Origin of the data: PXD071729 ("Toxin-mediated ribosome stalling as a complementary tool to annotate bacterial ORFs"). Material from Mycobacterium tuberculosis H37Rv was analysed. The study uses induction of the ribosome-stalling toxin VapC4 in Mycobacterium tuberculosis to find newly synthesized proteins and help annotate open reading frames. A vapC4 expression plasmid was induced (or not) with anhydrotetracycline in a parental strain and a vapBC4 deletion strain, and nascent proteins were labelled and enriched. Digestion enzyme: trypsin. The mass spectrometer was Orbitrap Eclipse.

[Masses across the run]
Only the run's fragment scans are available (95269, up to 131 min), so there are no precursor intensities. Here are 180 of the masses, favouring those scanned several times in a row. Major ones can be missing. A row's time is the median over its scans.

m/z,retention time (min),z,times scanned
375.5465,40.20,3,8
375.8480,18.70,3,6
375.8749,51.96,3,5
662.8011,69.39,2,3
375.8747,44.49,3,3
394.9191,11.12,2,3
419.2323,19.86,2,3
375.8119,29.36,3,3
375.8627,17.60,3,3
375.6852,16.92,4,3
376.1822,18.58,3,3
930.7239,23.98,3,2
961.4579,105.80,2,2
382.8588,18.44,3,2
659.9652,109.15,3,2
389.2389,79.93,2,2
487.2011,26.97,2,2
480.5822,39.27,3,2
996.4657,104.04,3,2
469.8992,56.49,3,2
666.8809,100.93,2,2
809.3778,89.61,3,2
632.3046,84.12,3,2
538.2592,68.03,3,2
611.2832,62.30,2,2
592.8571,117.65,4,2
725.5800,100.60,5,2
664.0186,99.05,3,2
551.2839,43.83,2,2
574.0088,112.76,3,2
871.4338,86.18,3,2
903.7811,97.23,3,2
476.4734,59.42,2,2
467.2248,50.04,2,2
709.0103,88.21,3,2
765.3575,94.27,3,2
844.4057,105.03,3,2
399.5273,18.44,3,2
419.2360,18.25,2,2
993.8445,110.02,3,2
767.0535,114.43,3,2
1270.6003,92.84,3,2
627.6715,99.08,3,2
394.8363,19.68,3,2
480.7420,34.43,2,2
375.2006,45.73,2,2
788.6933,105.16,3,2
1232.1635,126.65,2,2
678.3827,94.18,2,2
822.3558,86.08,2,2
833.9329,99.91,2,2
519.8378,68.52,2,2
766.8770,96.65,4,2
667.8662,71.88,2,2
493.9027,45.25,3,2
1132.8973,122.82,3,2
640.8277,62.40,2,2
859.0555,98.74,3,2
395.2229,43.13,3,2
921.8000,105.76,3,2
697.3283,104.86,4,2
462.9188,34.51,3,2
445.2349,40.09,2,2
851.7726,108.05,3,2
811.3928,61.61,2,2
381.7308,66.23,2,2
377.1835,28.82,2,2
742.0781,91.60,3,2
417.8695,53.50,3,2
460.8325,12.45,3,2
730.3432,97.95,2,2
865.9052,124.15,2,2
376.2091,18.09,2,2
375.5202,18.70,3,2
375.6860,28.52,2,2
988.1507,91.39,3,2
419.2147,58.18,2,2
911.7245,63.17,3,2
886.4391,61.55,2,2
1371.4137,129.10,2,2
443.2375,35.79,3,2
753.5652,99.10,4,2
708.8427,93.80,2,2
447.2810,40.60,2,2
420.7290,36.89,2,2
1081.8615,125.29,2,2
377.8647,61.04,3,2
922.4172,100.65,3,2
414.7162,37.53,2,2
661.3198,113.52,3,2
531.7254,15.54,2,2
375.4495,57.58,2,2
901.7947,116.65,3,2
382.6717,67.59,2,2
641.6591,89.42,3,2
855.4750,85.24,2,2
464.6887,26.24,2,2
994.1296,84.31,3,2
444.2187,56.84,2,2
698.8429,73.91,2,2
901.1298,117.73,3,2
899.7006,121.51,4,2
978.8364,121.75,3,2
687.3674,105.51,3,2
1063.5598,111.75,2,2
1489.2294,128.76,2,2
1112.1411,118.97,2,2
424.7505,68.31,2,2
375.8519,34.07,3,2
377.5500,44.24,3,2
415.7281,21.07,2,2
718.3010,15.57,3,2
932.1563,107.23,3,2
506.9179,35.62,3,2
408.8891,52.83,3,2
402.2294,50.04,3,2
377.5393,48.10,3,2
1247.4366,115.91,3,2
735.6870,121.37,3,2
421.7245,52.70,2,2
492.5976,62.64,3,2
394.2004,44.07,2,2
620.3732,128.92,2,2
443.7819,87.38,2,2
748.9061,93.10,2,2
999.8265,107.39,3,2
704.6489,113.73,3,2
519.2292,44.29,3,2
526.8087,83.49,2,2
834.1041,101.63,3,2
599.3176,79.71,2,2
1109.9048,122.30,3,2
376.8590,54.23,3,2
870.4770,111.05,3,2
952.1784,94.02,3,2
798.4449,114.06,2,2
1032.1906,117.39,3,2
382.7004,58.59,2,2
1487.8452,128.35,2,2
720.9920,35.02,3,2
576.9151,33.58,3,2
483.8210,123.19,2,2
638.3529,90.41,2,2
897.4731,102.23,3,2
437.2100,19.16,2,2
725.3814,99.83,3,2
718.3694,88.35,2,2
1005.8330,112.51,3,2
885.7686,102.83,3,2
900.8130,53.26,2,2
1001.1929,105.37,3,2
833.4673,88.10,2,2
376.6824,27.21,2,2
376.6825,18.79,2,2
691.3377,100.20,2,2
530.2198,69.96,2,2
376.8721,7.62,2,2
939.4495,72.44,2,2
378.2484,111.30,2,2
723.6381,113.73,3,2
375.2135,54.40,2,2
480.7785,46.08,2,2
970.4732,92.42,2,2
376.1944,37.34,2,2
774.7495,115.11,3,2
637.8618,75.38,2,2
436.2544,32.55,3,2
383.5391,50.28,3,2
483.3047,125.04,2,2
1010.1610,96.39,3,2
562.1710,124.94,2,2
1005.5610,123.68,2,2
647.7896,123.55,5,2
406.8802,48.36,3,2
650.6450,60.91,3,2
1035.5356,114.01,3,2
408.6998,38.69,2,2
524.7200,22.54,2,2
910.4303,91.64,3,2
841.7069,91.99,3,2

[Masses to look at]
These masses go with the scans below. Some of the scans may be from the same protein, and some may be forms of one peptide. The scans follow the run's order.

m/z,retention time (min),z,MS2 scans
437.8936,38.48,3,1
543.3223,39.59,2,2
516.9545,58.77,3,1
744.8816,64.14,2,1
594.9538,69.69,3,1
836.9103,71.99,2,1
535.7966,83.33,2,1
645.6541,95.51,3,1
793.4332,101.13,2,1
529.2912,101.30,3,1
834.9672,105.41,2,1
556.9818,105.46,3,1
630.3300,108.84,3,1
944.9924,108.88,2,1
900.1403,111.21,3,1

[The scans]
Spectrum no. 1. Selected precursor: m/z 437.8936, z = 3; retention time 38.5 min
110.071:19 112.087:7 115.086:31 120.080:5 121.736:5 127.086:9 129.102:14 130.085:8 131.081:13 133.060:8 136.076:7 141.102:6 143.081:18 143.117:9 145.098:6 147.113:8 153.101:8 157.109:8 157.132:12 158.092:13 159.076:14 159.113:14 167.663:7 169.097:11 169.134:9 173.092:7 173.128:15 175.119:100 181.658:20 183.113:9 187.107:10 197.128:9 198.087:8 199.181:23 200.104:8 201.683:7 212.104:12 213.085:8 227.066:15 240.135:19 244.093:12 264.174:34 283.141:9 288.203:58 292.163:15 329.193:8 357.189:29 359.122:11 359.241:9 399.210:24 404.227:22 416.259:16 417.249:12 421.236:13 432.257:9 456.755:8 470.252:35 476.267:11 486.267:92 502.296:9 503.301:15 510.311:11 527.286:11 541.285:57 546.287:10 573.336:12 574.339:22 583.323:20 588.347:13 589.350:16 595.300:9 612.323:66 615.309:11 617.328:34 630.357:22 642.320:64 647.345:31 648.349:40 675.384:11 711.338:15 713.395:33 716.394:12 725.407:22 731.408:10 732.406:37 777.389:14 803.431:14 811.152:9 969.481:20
Fragment annotation: 112.09 Imm-R-NH3, 157.11 y1-H2O, 158.09 y1-NH3, 175.12 y1, 292.16 y5²⁺, 329.19 a3, 357.19 b3, 486.27 y4, 583.32 y5, 642.32 b6, 711.34 b7-H2O
Peptide call: RAELGDSPPVDR
Estimated probability: 99%
Close rivals: none in contention
Protein: Possible phosphotransferase (Rv3817, O07806)
Probably co-isolated: AAGTAVDLR, charge 2, m/z 437.24; its peaks: 143.08 b2, 200.10 b3, 288.20 y2, 502.30 y4, 573.34 y5, 731.41 y7

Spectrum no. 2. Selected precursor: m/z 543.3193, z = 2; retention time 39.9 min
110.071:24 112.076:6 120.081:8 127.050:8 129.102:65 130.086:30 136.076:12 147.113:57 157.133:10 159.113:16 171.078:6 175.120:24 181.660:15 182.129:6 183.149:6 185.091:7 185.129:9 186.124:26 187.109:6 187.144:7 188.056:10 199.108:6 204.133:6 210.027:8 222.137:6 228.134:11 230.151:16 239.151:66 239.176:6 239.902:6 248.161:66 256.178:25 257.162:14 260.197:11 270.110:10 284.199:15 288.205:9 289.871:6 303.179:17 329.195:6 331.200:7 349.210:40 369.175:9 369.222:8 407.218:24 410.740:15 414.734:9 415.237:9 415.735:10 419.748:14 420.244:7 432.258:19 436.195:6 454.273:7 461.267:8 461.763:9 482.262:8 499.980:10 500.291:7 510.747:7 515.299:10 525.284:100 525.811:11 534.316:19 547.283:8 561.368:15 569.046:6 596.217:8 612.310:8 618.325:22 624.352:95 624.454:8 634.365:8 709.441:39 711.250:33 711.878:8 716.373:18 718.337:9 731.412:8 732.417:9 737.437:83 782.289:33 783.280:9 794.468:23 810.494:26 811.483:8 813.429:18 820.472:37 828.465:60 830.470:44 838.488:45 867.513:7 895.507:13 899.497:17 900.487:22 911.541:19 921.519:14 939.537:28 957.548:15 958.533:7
Fragment annotation: 129.10 y1-H2O, 130.09 y1-NH3, 147.11 y1, 230.15 y2-H2O, 239.15 b2-NH3, 248.16 y2, 256.18 b2, 270.11 int(PGD), 331.20 y3-H2O, 349.21 y3, 369.22 b7²⁺, 407.22 y8-NH3²⁺, 410.74 b8-H2O²⁺, 415.74 y8²⁺, 419.75 b8²⁺, 461.27 b9-H2O²⁺, 461.76 b9-NH3²⁺, 482.26 int(PGDVI), 525.28 b5, 534.32 prec-H2O²⁺, 561.37 y5, 624.35 b6, 709.44 a7, 737.44 b7, 810.49 a8, 813.43 y8-NH3, 820.47 b8-H2O, 830.47 y8, 838.49 b8, 911.54 a9, 921.52 b9-H2O, 939.54 b9
Peptide call: VRPGDVITTK
Estimated probability: 99%
Close rivals: none in contention
Protein: tRNA-2-methylthio-N(6)-dimethylallyladenosine synthase (miaB, P9WK05)

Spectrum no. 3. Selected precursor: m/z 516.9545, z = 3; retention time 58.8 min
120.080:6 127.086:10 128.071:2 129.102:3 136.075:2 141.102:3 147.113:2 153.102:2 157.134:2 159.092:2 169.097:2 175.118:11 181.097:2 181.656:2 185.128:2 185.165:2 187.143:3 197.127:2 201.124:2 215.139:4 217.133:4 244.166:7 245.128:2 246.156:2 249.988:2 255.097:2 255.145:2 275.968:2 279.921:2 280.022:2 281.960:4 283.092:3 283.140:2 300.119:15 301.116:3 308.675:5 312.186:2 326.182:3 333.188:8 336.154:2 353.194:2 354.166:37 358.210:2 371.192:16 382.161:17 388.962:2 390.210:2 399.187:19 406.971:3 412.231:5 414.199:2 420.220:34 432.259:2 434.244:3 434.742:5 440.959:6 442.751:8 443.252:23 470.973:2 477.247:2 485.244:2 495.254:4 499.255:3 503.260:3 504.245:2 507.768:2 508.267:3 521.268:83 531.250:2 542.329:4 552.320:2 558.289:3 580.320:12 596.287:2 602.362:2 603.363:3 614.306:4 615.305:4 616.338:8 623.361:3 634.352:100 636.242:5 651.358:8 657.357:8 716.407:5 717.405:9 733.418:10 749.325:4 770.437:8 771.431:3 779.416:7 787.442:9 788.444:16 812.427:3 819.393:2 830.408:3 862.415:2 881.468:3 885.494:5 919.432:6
Fragment annotation: 129.10 y1-H2O, 147.11 y1, 244.17 y2, 255.15 b5²⁺, 326.18 b7²⁺, 390.21 b8²⁺, 412.23 b4, 542.33 y5, 580.32 b6, 623.36 a7, 651.36 b7, 657.36 y6, 770.44 y7, 779.42 b8, 881.47 y8-NH3
Peptide call: RPGTPAAQLDGQLPK
Estimated probability: 90%
Close rivals: none in contention
Protein: tRNA-2-methylthio-N(6)-dimethylallyladenosine synthase (miaB, P9WK05)
Probably co-isolated: IGLIDC[Carbamidomethyl]GER, charge 2, m/z 516.76; its peaks: 175.12 y1, 636.24 y5, 749.33 y6, 862.42 y7, 919.43 y8

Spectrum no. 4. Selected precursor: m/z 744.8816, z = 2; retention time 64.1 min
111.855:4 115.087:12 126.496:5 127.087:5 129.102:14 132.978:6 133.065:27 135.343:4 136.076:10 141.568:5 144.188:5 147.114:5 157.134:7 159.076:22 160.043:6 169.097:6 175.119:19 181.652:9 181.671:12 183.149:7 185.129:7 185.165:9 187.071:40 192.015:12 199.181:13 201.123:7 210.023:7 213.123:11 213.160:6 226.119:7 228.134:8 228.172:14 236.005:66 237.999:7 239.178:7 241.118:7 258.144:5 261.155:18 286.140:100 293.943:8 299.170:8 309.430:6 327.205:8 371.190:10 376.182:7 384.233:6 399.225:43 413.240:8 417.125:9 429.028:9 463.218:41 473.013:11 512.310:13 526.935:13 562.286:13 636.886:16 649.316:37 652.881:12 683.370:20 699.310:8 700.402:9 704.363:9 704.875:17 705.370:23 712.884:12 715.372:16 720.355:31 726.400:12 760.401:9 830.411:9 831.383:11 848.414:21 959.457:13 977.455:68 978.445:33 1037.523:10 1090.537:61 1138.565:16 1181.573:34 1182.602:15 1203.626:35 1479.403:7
Fragment annotation: 129.10 y1-H2O, 147.11 y1, 159.08 a2, 185.17 int(VL-CO), 187.07 b2, 213.16 int(VL), 258.14 a3, 261.16 y2, 286.14 b3, 376.18 y3, 399.23 b4, 463.22 y4, 512.31 b5, 562.29 y5, 649.32 y6, 720.36 y7, 830.41 y8-H2O, 831.38 y8-NH3, 848.41 y8, 959.46 y9-H2O, 977.46 y9, 1090.54 y10, 1203.63 y11
Peptide call: DAVLLEQASVSDNK
Estimated probability: 99%
Close rivals: none in contention
Protein: Elongation factor Ts (tsf, P9WNM1)

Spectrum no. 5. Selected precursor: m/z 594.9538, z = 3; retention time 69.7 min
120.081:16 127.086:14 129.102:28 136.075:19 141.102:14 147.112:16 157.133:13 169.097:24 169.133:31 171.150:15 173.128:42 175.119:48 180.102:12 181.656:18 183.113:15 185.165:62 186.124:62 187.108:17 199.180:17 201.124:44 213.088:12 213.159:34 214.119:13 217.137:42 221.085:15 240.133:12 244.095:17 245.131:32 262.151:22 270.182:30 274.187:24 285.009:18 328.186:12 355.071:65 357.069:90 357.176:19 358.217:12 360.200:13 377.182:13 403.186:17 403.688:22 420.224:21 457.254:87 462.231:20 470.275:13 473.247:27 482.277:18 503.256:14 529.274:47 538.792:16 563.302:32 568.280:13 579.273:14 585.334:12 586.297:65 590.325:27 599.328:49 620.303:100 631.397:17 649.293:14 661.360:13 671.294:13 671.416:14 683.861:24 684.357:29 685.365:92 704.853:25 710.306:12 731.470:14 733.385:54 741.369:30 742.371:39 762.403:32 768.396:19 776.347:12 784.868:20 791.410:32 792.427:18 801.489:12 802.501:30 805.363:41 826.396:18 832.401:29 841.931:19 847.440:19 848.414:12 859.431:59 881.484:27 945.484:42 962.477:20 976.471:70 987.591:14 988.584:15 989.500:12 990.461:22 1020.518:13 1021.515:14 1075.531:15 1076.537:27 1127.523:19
Fragment annotation: 175.12 y1, 186.12 a2, 214.12 b2, 377.18 y3, 649.29 y6, 704.85 y13²⁺, 776.35 y14-NH3²⁺, 784.87 y14²⁺, 859.43 y8, 990.46 y9, 1127.52 y10
Peptide call: NVC[Carbamidomethyl]PALHMPLQSGSDR at M+1
Estimated probability: 85%
Close rivals: anything else 15%
Protein: tRNA-2-methylthio-N(6)-dimethylallyladenosine synthase (miaB, P9WK05)

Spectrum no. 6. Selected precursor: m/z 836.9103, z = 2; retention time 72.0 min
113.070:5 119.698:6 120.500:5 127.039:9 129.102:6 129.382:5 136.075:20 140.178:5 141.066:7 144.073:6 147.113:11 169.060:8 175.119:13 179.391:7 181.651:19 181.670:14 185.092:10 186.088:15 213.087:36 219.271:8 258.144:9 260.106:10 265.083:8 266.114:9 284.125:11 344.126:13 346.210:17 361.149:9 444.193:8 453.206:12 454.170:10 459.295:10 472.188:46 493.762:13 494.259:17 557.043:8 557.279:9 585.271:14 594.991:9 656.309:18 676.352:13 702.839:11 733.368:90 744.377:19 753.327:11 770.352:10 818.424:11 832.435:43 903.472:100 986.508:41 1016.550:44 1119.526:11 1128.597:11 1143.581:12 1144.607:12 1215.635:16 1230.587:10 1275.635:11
Fragment annotation: 129.10 y1-H2O, 147.11 y1, 169.06 b2-NH3, 185.09 int(PD-CO), 186.09 b2, 213.09 int(PD), 258.14 y2-NH3, 260.11 int(MQ), 266.11 b3-NH3, 344.13 int(PDM), 346.21 y3, 459.30 y4, 472.19 int(PDMQ), 585.27 int(PDMQI), 656.31 int(PDMQIA), 676.35 y6, 733.37 y7, 744.38 y14²⁺, 753.33 b7-NH3, 770.35 b7, 832.44 y8, 903.47 y9, 1016.55 y10, 1144.61 y11
Peptide call: ANPDMQIAVGGC[Carbamidomethyl]LAQK
Estimated probability: 99%
Close rivals: none in contention
Protein: tRNA-2-methylthio-N(6)-dimethylallyladenosine synthase (miaB, P9WK05)

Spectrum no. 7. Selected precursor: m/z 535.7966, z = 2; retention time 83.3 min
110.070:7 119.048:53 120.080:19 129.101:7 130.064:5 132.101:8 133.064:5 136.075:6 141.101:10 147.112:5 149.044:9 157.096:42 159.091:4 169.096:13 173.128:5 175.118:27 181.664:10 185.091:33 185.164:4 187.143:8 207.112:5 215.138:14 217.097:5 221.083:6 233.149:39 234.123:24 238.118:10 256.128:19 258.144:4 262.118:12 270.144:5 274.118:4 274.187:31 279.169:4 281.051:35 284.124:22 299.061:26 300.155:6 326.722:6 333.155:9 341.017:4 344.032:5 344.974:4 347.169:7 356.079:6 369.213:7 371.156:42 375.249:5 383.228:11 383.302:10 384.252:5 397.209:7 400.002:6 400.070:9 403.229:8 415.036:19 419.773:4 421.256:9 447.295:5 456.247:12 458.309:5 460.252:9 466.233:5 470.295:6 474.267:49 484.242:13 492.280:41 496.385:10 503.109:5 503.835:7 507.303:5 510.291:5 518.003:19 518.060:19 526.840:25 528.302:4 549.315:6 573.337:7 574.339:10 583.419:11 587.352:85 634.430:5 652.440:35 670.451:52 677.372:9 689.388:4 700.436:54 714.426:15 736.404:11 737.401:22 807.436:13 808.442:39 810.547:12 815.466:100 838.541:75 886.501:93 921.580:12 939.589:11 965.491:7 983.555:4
Fragment annotation: 157.10 a2, 175.12 y1, 185.09 b2, 238.12 b3-H2O, 256.13 b3, 274.19 y2, 284.12 int(PAD), 300.16 int(ADI), 371.16 b4, 397.21 int(PADI), 403.23 y3, 456.25 a5, 466.23 b5-H2O, 474.27 y4, 484.24 b5, 492.28 y9²⁺, 510.29 int(PADIL), 587.35 y5, 700.44 y6, 815.47 y7, 886.50 y8, 983.56 y9
Peptide call: SPADILAEVR
Estimated probability: 99%
Close rivals: none in contention
Protein: tRNA-2-methylthio-N(6)-dimethylallyladenosine synthase (miaB, P9WK05)
Probably co-isolated: NFAYLIGDR, charge 2, m/z 534.78; its peaks: 262.12 b2, 333.16 b3, 347.17 y3, 460.25 y4, 573.34 y5, 736.40 y6, 807.44 y7

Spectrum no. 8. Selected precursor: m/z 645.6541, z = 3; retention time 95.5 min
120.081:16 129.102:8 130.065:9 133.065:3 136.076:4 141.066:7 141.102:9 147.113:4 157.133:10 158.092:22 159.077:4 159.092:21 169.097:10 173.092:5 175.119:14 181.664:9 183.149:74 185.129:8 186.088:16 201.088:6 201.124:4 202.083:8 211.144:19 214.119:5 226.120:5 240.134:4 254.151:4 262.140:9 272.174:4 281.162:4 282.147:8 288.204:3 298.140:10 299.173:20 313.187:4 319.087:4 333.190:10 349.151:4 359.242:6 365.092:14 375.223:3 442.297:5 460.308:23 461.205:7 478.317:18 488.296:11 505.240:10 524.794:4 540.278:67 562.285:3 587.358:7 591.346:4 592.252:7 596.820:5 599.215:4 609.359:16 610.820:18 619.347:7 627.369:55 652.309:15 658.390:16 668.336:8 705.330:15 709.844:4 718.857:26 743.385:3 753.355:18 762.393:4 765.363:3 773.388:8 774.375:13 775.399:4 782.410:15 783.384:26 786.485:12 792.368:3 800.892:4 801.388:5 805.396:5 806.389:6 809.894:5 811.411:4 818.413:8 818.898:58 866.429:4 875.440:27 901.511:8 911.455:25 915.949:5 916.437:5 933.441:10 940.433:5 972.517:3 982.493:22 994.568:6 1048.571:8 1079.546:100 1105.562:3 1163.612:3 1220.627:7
Fragment annotation: 120.08 Imm-F, 158.09 a2, 175.12 y1, 186.09 b2, 281.16 b3-H2O, 282.15 b3-NH3, 288.20 y2, 299.17 b3, 359.24 y3, 524.79 y9²⁺, 587.36 y5, 610.82 y11²⁺, 658.39 y6, 668.34 y12²⁺, 709.84 y13-H2O²⁺, 718.86 y13²⁺, 774.38 y14-H2O²⁺, 783.38 y14²⁺, 786.49 y7, 809.89 y15-H2O²⁺, 818.90 y15²⁺, 866.43 y16-H2O²⁺, 875.44 y16²⁺, 901.51 y8, 1048.57 y9, 1163.61 y10, 1220.63 y11
Peptide call: NALAETDGDFDKAVEALR
Estimated probability: 99%
Close rivals: none in contention
Protein: Elongation factor Ts (tsf, P9WNM1)
Probably co-isolated: VNVKPQVDLWTFGDTGR, charge 3, m/z 644.67; its peaks: 214.12 b2, 313.19 b3, 333.19 y3, 505.24 y5, 652.31 y6, 753.36 y7

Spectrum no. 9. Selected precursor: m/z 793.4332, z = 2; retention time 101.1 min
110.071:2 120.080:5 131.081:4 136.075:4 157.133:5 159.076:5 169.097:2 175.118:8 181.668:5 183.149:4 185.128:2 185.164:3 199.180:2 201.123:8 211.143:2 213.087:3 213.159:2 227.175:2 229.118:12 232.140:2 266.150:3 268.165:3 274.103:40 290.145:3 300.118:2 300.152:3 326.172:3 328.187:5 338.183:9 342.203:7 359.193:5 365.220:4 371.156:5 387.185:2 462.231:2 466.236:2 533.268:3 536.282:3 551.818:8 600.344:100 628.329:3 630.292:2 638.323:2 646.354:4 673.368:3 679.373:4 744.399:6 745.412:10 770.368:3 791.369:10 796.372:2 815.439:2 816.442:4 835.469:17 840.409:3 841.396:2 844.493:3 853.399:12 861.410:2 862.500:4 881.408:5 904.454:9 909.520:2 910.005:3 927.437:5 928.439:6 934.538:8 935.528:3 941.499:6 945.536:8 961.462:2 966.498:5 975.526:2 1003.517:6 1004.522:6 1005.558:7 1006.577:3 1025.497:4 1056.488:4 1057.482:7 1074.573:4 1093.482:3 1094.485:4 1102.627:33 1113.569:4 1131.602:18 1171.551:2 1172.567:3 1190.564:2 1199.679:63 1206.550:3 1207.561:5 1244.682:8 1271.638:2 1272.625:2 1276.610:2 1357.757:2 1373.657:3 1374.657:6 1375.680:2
Fragment annotation: 131.08 a2, 136.08 Imm-Y, 159.08 b2, 169.10 int(PA), 175.12 y1, 183.15 int(LP-CO), 185.16 int(VL-CO), 211.14 int(LP), 213.16 int(VL), 266.15 int(PPA), 268.17 int(PAV), 274.10 b3, 326.17 int(DLP), 338.18 y2, 359.19 a4, 365.22 int(PPAV), 387.19 b4, 466.24 b5-H2O, 551.82 y10²⁺, 600.34 y11²⁺, 679.37 y5, 835.47 y7, 934.54 y8, 1005.56 y9, 1102.63 y10, 1199.68 y11
Peptide call: SADLPPAVGVLVEYR
Estimated probability: 99%
Close rivals: none in contention
Protein: Elongation factor Ts (tsf, P9WNM1)
Probably co-isolated: VEILGETVVLAATDR, charge 2, m/z 793.44; its peaks: 229.12 b2, 290.15 y2, 342.20 b3, 462.23 y4, 533.27 y5, 646.35 y6, 844.49 y8, 945.54 y9, 1074.57 y10, 1131.60 y11, 1244.68 y12

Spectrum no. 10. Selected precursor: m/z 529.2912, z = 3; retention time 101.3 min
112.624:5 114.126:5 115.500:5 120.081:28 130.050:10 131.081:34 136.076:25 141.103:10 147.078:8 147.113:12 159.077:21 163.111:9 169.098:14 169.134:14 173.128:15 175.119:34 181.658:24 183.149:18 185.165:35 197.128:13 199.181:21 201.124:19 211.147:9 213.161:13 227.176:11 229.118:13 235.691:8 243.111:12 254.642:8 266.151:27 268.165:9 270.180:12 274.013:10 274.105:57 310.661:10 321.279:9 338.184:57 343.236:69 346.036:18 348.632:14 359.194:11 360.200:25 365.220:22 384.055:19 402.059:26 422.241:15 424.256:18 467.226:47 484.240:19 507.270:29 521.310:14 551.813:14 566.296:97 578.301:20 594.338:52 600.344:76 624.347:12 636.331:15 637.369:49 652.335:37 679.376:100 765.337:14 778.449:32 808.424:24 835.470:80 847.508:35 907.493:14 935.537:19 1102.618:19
Same neutral mass as scan 9, at another charge and at about the same time. Recurring here: that scan's b3, y1, y2, y5, y7, y10, y10²⁺ and y11²⁺.
Fragment annotation: 131.08 a2, 136.08 Imm-Y, 141.10 int(PA-CO), 159.08 b2, 169.10 int(PA), 175.12 y1, 185.17 int(VL-CO), 201.12 int(DL-CO), 213.16 int(VL), 229.12 int(DL), 266.15 int(PPA), 268.17 int(PAV), 270.18 int(GVL), 274.11 b3, 338.18 y2, 365.22 int(PPAV), 422.24 int(PPAVG), 424.26 int(PAVGV), 467.23 y3, 484.24 b5, 521.31 int(PPAVGV), 551.81 y10²⁺, 566.30 y4, 600.34 y11²⁺, 652.34 b7, 679.38 y5, 778.45 y6, 808.42 b9, 835.47 y7, 907.49 b10, 1102.62 y10
Peptide call: SADLPPAVGVLVEYR
Estimated probability: 99%
Close rivals: none in contention
Protein: Elongation factor Ts (tsf, P9WNM1)

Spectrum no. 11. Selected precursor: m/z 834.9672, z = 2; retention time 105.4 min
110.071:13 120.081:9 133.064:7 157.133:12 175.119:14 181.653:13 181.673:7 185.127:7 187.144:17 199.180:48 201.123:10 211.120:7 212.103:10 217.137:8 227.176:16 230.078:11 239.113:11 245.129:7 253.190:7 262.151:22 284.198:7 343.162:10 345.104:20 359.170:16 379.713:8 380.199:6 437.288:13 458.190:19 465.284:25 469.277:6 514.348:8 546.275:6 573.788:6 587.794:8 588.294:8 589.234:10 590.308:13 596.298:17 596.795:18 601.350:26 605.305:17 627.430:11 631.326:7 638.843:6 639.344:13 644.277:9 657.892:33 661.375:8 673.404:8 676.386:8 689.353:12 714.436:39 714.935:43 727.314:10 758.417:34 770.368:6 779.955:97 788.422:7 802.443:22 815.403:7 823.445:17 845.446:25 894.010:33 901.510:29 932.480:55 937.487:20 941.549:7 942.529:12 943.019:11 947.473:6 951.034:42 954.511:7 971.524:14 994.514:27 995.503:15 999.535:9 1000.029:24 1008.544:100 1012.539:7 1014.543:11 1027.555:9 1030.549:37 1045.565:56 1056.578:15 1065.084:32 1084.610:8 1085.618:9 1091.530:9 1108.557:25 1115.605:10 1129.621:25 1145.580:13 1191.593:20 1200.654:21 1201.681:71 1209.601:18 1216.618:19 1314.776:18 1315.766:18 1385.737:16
Fragment annotation: 157.13 a2, 175.12 y1, 185.13 b2, 284.20 b3, 469.28 b5, 689.35 y7, 802.44 y8, 901.51 y9, 1012.54 y10-H2O, 1030.55 y10, 1129.62 y11, 1200.65 y12, 1385.74 y14
Peptide call: ALVGQAVEVLVATGEGR
Estimated probability: 90%
Close rivals: none in contention
Protein: tRNA-2-methylthio-N(6)-dimethylallyladenosine synthase (miaB, P9WK05)

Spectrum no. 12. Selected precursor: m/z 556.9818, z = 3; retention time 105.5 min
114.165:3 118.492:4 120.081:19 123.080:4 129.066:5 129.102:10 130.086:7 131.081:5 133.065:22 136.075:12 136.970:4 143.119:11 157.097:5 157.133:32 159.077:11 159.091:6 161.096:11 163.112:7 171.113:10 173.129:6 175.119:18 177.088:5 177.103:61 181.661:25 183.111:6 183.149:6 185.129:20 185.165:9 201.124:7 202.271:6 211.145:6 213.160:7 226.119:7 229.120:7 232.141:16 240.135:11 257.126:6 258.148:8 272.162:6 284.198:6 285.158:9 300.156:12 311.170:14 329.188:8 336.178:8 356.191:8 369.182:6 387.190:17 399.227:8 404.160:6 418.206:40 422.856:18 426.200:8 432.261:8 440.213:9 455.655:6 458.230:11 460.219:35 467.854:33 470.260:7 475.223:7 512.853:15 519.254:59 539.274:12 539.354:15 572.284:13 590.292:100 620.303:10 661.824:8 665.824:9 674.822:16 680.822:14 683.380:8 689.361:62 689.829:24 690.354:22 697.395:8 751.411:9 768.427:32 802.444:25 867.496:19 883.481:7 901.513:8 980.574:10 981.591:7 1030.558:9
Same neutral mass as scan 11, in a different charge state and at about the same time. Shared peaks include that scan's b2, b3, y1, y7, y8, y9 and y10.
Fragment annotation: 157.13 a2, 175.12 y1, 185.13 b2, 232.14 y2, 257.13 int(GQA), 272.16 int(VAT), 284.20 b3, 285.16 int(VGQ), 300.16 int(AVE), 336.18 y7-H2O²⁺, 356.19 int(VGQA), 399.23 int(AVEV), 418.21 y4, 519.25 y5, 572.28 y6-H2O, 590.29 y6, 689.36 y7, 768.43 b8, 802.44 y8, 867.50 b9, 901.51 y9, 980.57 b10, 1030.56 y10
Peptide call: ALVGQAVEVLVATGEGR
Estimated probability: 99%
Close rivals: none in contention
Protein: tRNA-2-methylthio-N(6)-dimethylallyladenosine synthase (miaB, P9WK05)

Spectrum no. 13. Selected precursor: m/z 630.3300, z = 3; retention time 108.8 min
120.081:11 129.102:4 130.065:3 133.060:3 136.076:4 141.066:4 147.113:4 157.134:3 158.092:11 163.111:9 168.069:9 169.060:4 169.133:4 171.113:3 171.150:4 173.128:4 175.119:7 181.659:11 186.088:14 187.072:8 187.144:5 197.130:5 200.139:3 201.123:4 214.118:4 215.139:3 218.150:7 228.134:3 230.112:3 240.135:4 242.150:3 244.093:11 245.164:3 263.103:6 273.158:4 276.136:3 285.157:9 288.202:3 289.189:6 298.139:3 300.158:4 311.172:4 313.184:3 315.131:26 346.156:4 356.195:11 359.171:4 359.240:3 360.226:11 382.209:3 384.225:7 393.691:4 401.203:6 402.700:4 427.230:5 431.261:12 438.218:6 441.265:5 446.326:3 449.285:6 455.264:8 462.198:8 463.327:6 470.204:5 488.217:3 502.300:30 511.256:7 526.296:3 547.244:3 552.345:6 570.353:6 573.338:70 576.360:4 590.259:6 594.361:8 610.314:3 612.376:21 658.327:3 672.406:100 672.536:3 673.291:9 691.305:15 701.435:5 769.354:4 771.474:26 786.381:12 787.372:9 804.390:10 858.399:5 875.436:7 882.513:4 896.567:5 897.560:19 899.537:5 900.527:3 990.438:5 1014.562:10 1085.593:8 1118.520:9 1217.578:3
Fragment annotation: 120.08 Imm-F, 129.10 y1-H2O, 147.11 y1, 158.09 a2, 169.06 b2-NH3, 171.11 int(VA), 186.09 b2, 187.07 int(AD), 187.14 int(TL-CO), 197.13 int(TL-H2O), 200.14 y2-H2O, 201.12 y2-NH3, 214.12 int(AAA), 215.14 int(TL), 218.15 y2, 228.13 int(QV), 230.11 int(QT), 242.15 int(VAA), 244.09 int(DQ), 276.14 int(FQ), 285.16 int(AAAA), 289.19 y3, 300.16 int(LAD), 315.13 b3, 360.23 y4, 401.20 int(TLAD), 431.26 y5, 462.20 b4, 502.30 y6, 573.34 y7, 590.26 b5, 672.41 y8, 673.29 b6-H2O, 691.31 b6, 771.47 y9, 786.38 b7-H2O, 787.37 b7-NH3, 804.39 b7, 858.40 b8-NH3, 875.44 b8, 882.51 y10-NH3, 899.54 y10, 1014.56 y11, 1085.59 y12, 1118.52 b10, 1217.58 b11
Peptide call: NAEFQTLADQVVAAAAAAK
Estimated probability: 99%
Close rivals: none in contention
Protein: Elongation factor Ts (tsf, P9WNM1)

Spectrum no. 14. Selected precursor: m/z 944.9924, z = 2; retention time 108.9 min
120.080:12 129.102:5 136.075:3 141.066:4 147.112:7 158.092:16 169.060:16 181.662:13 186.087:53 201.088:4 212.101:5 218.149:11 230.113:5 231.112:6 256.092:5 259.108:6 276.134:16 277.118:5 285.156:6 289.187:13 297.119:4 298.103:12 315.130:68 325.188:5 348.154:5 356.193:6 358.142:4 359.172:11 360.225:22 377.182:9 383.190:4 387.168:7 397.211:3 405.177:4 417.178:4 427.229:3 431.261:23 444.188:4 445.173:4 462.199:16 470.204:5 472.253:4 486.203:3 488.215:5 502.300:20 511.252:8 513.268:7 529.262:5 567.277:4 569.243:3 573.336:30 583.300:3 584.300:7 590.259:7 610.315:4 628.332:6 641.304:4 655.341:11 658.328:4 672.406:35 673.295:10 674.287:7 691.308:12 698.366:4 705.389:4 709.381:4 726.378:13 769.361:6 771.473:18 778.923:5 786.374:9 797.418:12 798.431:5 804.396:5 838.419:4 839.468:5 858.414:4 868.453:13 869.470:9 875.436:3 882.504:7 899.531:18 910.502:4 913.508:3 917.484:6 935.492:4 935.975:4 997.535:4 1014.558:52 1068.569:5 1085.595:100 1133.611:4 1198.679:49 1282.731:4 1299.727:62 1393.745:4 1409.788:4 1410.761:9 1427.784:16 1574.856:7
Same neutral mass as scan 13, at another charge and at about the same time. Recurring here: that scan's y5, y6, y7, y8, y9, y10, y11 and y12.
Fragment annotation: 120.08 Imm-F, 129.10 y1-H2O, 147.11 y1, 158.09 a2, 169.06 b2-NH3, 186.09 b2, 201.09 int(AE), 212.10 int(QT-H2O), 218.15 y2, 230.11 int(QT), 259.11 int(EF-H2O), 276.13 int(FQ), 277.12 int(EF), 285.16 int(AAAA), 289.19 y3, 297.12 b3-H2O, 298.10 b3-NH3, 315.13 b3, 348.15 int(AEF), 359.17 int(FQT-H2O), 360.23 y4, 377.18 int(FQT), 387.17 int(EFQ-H2O), 405.18 int(EFQ), 431.26 y5, 444.19 b4-H2O, 445.17 b4-NH3, 462.20 b4, 502.30 y6, 573.34 y7, 590.26 b5, 672.41 y8, 673.30 b6-H2O, 691.31 b6, 705.39 y15-H2O²⁺, 771.47 y9, 778.92 y16-H2O²⁺, 786.37 b7-H2O, 804.40 b7, 882.50 y10-NH3, 899.53 y10, 997.54 y11-NH3, 1014.56 y11, 1068.57 y12-NH3, 1085.60 y12, 1198.68 y13, 1299.73 y14, 1409.79 y15-H2O, 1410.76 y15-NH3, 1427.78 y15, 1574.86 y16
Peptide call: NAEFQTLADQVVAAAAAAK
Estimated probability: 99%
Close rivals: none in contention
Protein: Elongation factor Ts (tsf, P9WNM1)

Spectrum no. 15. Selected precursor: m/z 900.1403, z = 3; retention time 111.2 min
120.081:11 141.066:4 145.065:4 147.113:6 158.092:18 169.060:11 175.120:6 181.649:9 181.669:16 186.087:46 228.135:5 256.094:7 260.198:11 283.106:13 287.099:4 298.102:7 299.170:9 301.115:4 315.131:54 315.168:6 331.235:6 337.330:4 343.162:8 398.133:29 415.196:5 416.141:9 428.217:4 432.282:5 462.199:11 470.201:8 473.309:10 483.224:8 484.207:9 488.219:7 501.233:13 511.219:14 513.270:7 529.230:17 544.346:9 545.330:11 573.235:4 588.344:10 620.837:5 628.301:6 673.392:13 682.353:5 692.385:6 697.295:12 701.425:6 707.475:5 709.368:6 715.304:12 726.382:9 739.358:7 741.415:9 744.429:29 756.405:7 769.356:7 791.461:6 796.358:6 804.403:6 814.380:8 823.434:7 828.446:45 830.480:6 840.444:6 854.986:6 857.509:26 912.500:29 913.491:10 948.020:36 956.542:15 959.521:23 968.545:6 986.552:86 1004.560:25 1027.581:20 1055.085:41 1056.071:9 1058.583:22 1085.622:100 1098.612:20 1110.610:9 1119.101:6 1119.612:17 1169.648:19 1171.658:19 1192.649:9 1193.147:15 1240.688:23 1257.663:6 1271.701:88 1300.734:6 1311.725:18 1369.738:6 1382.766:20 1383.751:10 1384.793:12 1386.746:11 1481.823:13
Against scan 14, the neutral mass is about 809.43 Da heavier. Shared peaks include that scan's b2, b3, b4 and y1. Shifted by that mass: scan 14's y2 to 1027.58 (y10 here), y3 to 1098.61 (y11 here), y4 to 1169.65 (y12 here), y5 to 1240.69 (y13 here), y6 to 1311.73 (y14 here).
Fragment annotation: 120.08 Imm-F, 147.11 y1, 158.09 a2, 169.06 b2-NH3, 186.09 b2, 260.20 y2, 298.10 b3-NH3, 315.13 b3, 331.24 y3, 343.16 int(DQV), 428.22 int(LADQ), 462.20 b4, 545.33 y5, 573.24 b5-NH3, 741.42 y16²⁺, 828.45 y8, 854.99 y18²⁺, 912.50 y19²⁺, 948.02 y20²⁺, 956.54 y9, 1004.56 y21²⁺, 1027.58 y10, 1055.09 y22²⁺, 1098.61 y11, 1110.61 y23-NH3²⁺, 1119.10 y23²⁺, 1169.65 y12, 1192.65 y24²⁺, 1193.15 y24²⁺ 13C, 1240.69 y13, 1311.73 y14, 1382.77 y15, 1481.82 y16
Peptide call: NAEFQTLADQVVAAAAAAKPADVDALK
Estimated probability: 99%
Close rivals: none in contention
Protein: Elongation factor Ts (tsf, P9WNM1)
Probably co-isolated: EGNDLWVELAEANVLK, charge 2, m/z 900.46; its peaks: 301.12 b3, 416.14 b4, 473.31 y4, 544.35 y5, 673.39 y6, 715.30 b6, 744.43 y7, 857.51 y8, 986.55 y9, 1085.62 y10, 1271.70 y11, 1384.79 y12

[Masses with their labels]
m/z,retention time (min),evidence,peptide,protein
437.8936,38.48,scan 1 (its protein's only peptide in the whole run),RAELGDSPPVDR,Possible phosphotransferase (O07806) (rests on one peptide)
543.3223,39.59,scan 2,VRPGDVITTK,miaB
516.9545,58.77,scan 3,RPGTPAAQLDGQLPK,miaB
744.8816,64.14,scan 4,DAVLLEQASVSDNK,tsf
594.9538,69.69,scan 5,NVC[Carbamidomethyl]PALHMPLQSGSDR at M+1,miaB
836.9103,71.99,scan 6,ANPDMQIAVGGC[Carbamidomethyl]LAQK,miaB
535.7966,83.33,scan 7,SPADILAEVR,miaB
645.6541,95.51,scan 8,NALAETDGDFDKAVEALR,tsf
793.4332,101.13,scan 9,SADLPPAVGVLVEYR,tsf
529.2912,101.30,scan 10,SADLPPAVGVLVEYR,tsf
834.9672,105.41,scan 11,ALVGQAVEVLVATGEGR,miaB
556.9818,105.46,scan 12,ALVGQAVEVLVATGEGR,miaB
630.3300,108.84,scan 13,NAEFQTLADQVVAAAAAAK,tsf
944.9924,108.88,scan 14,NAEFQTLADQVVAAAAAAK,tsf
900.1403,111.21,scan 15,NAEFQTLADQVVAAAAAAKPADVDALK,tsf

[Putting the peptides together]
- Scans 2, 3, 5, 6, 7, 11 and 12: 6 peptides of tRNA-2-methylthio-N(6)-dimethylallyladenosine synthase (miaB, P9WK05). These scans cover residues 126-141, 231-240, 315-330, 399-413, 437-453 and 480-489 of its 545 residues.
- Scans 4, 8, 9, 10, 13, 14 and 15: 5 peptides of Elongation factor Ts (tsf, P9WNM1). These scans cover residues 25-42, 82-108, 152-166 and 233-246 of its 271 residues.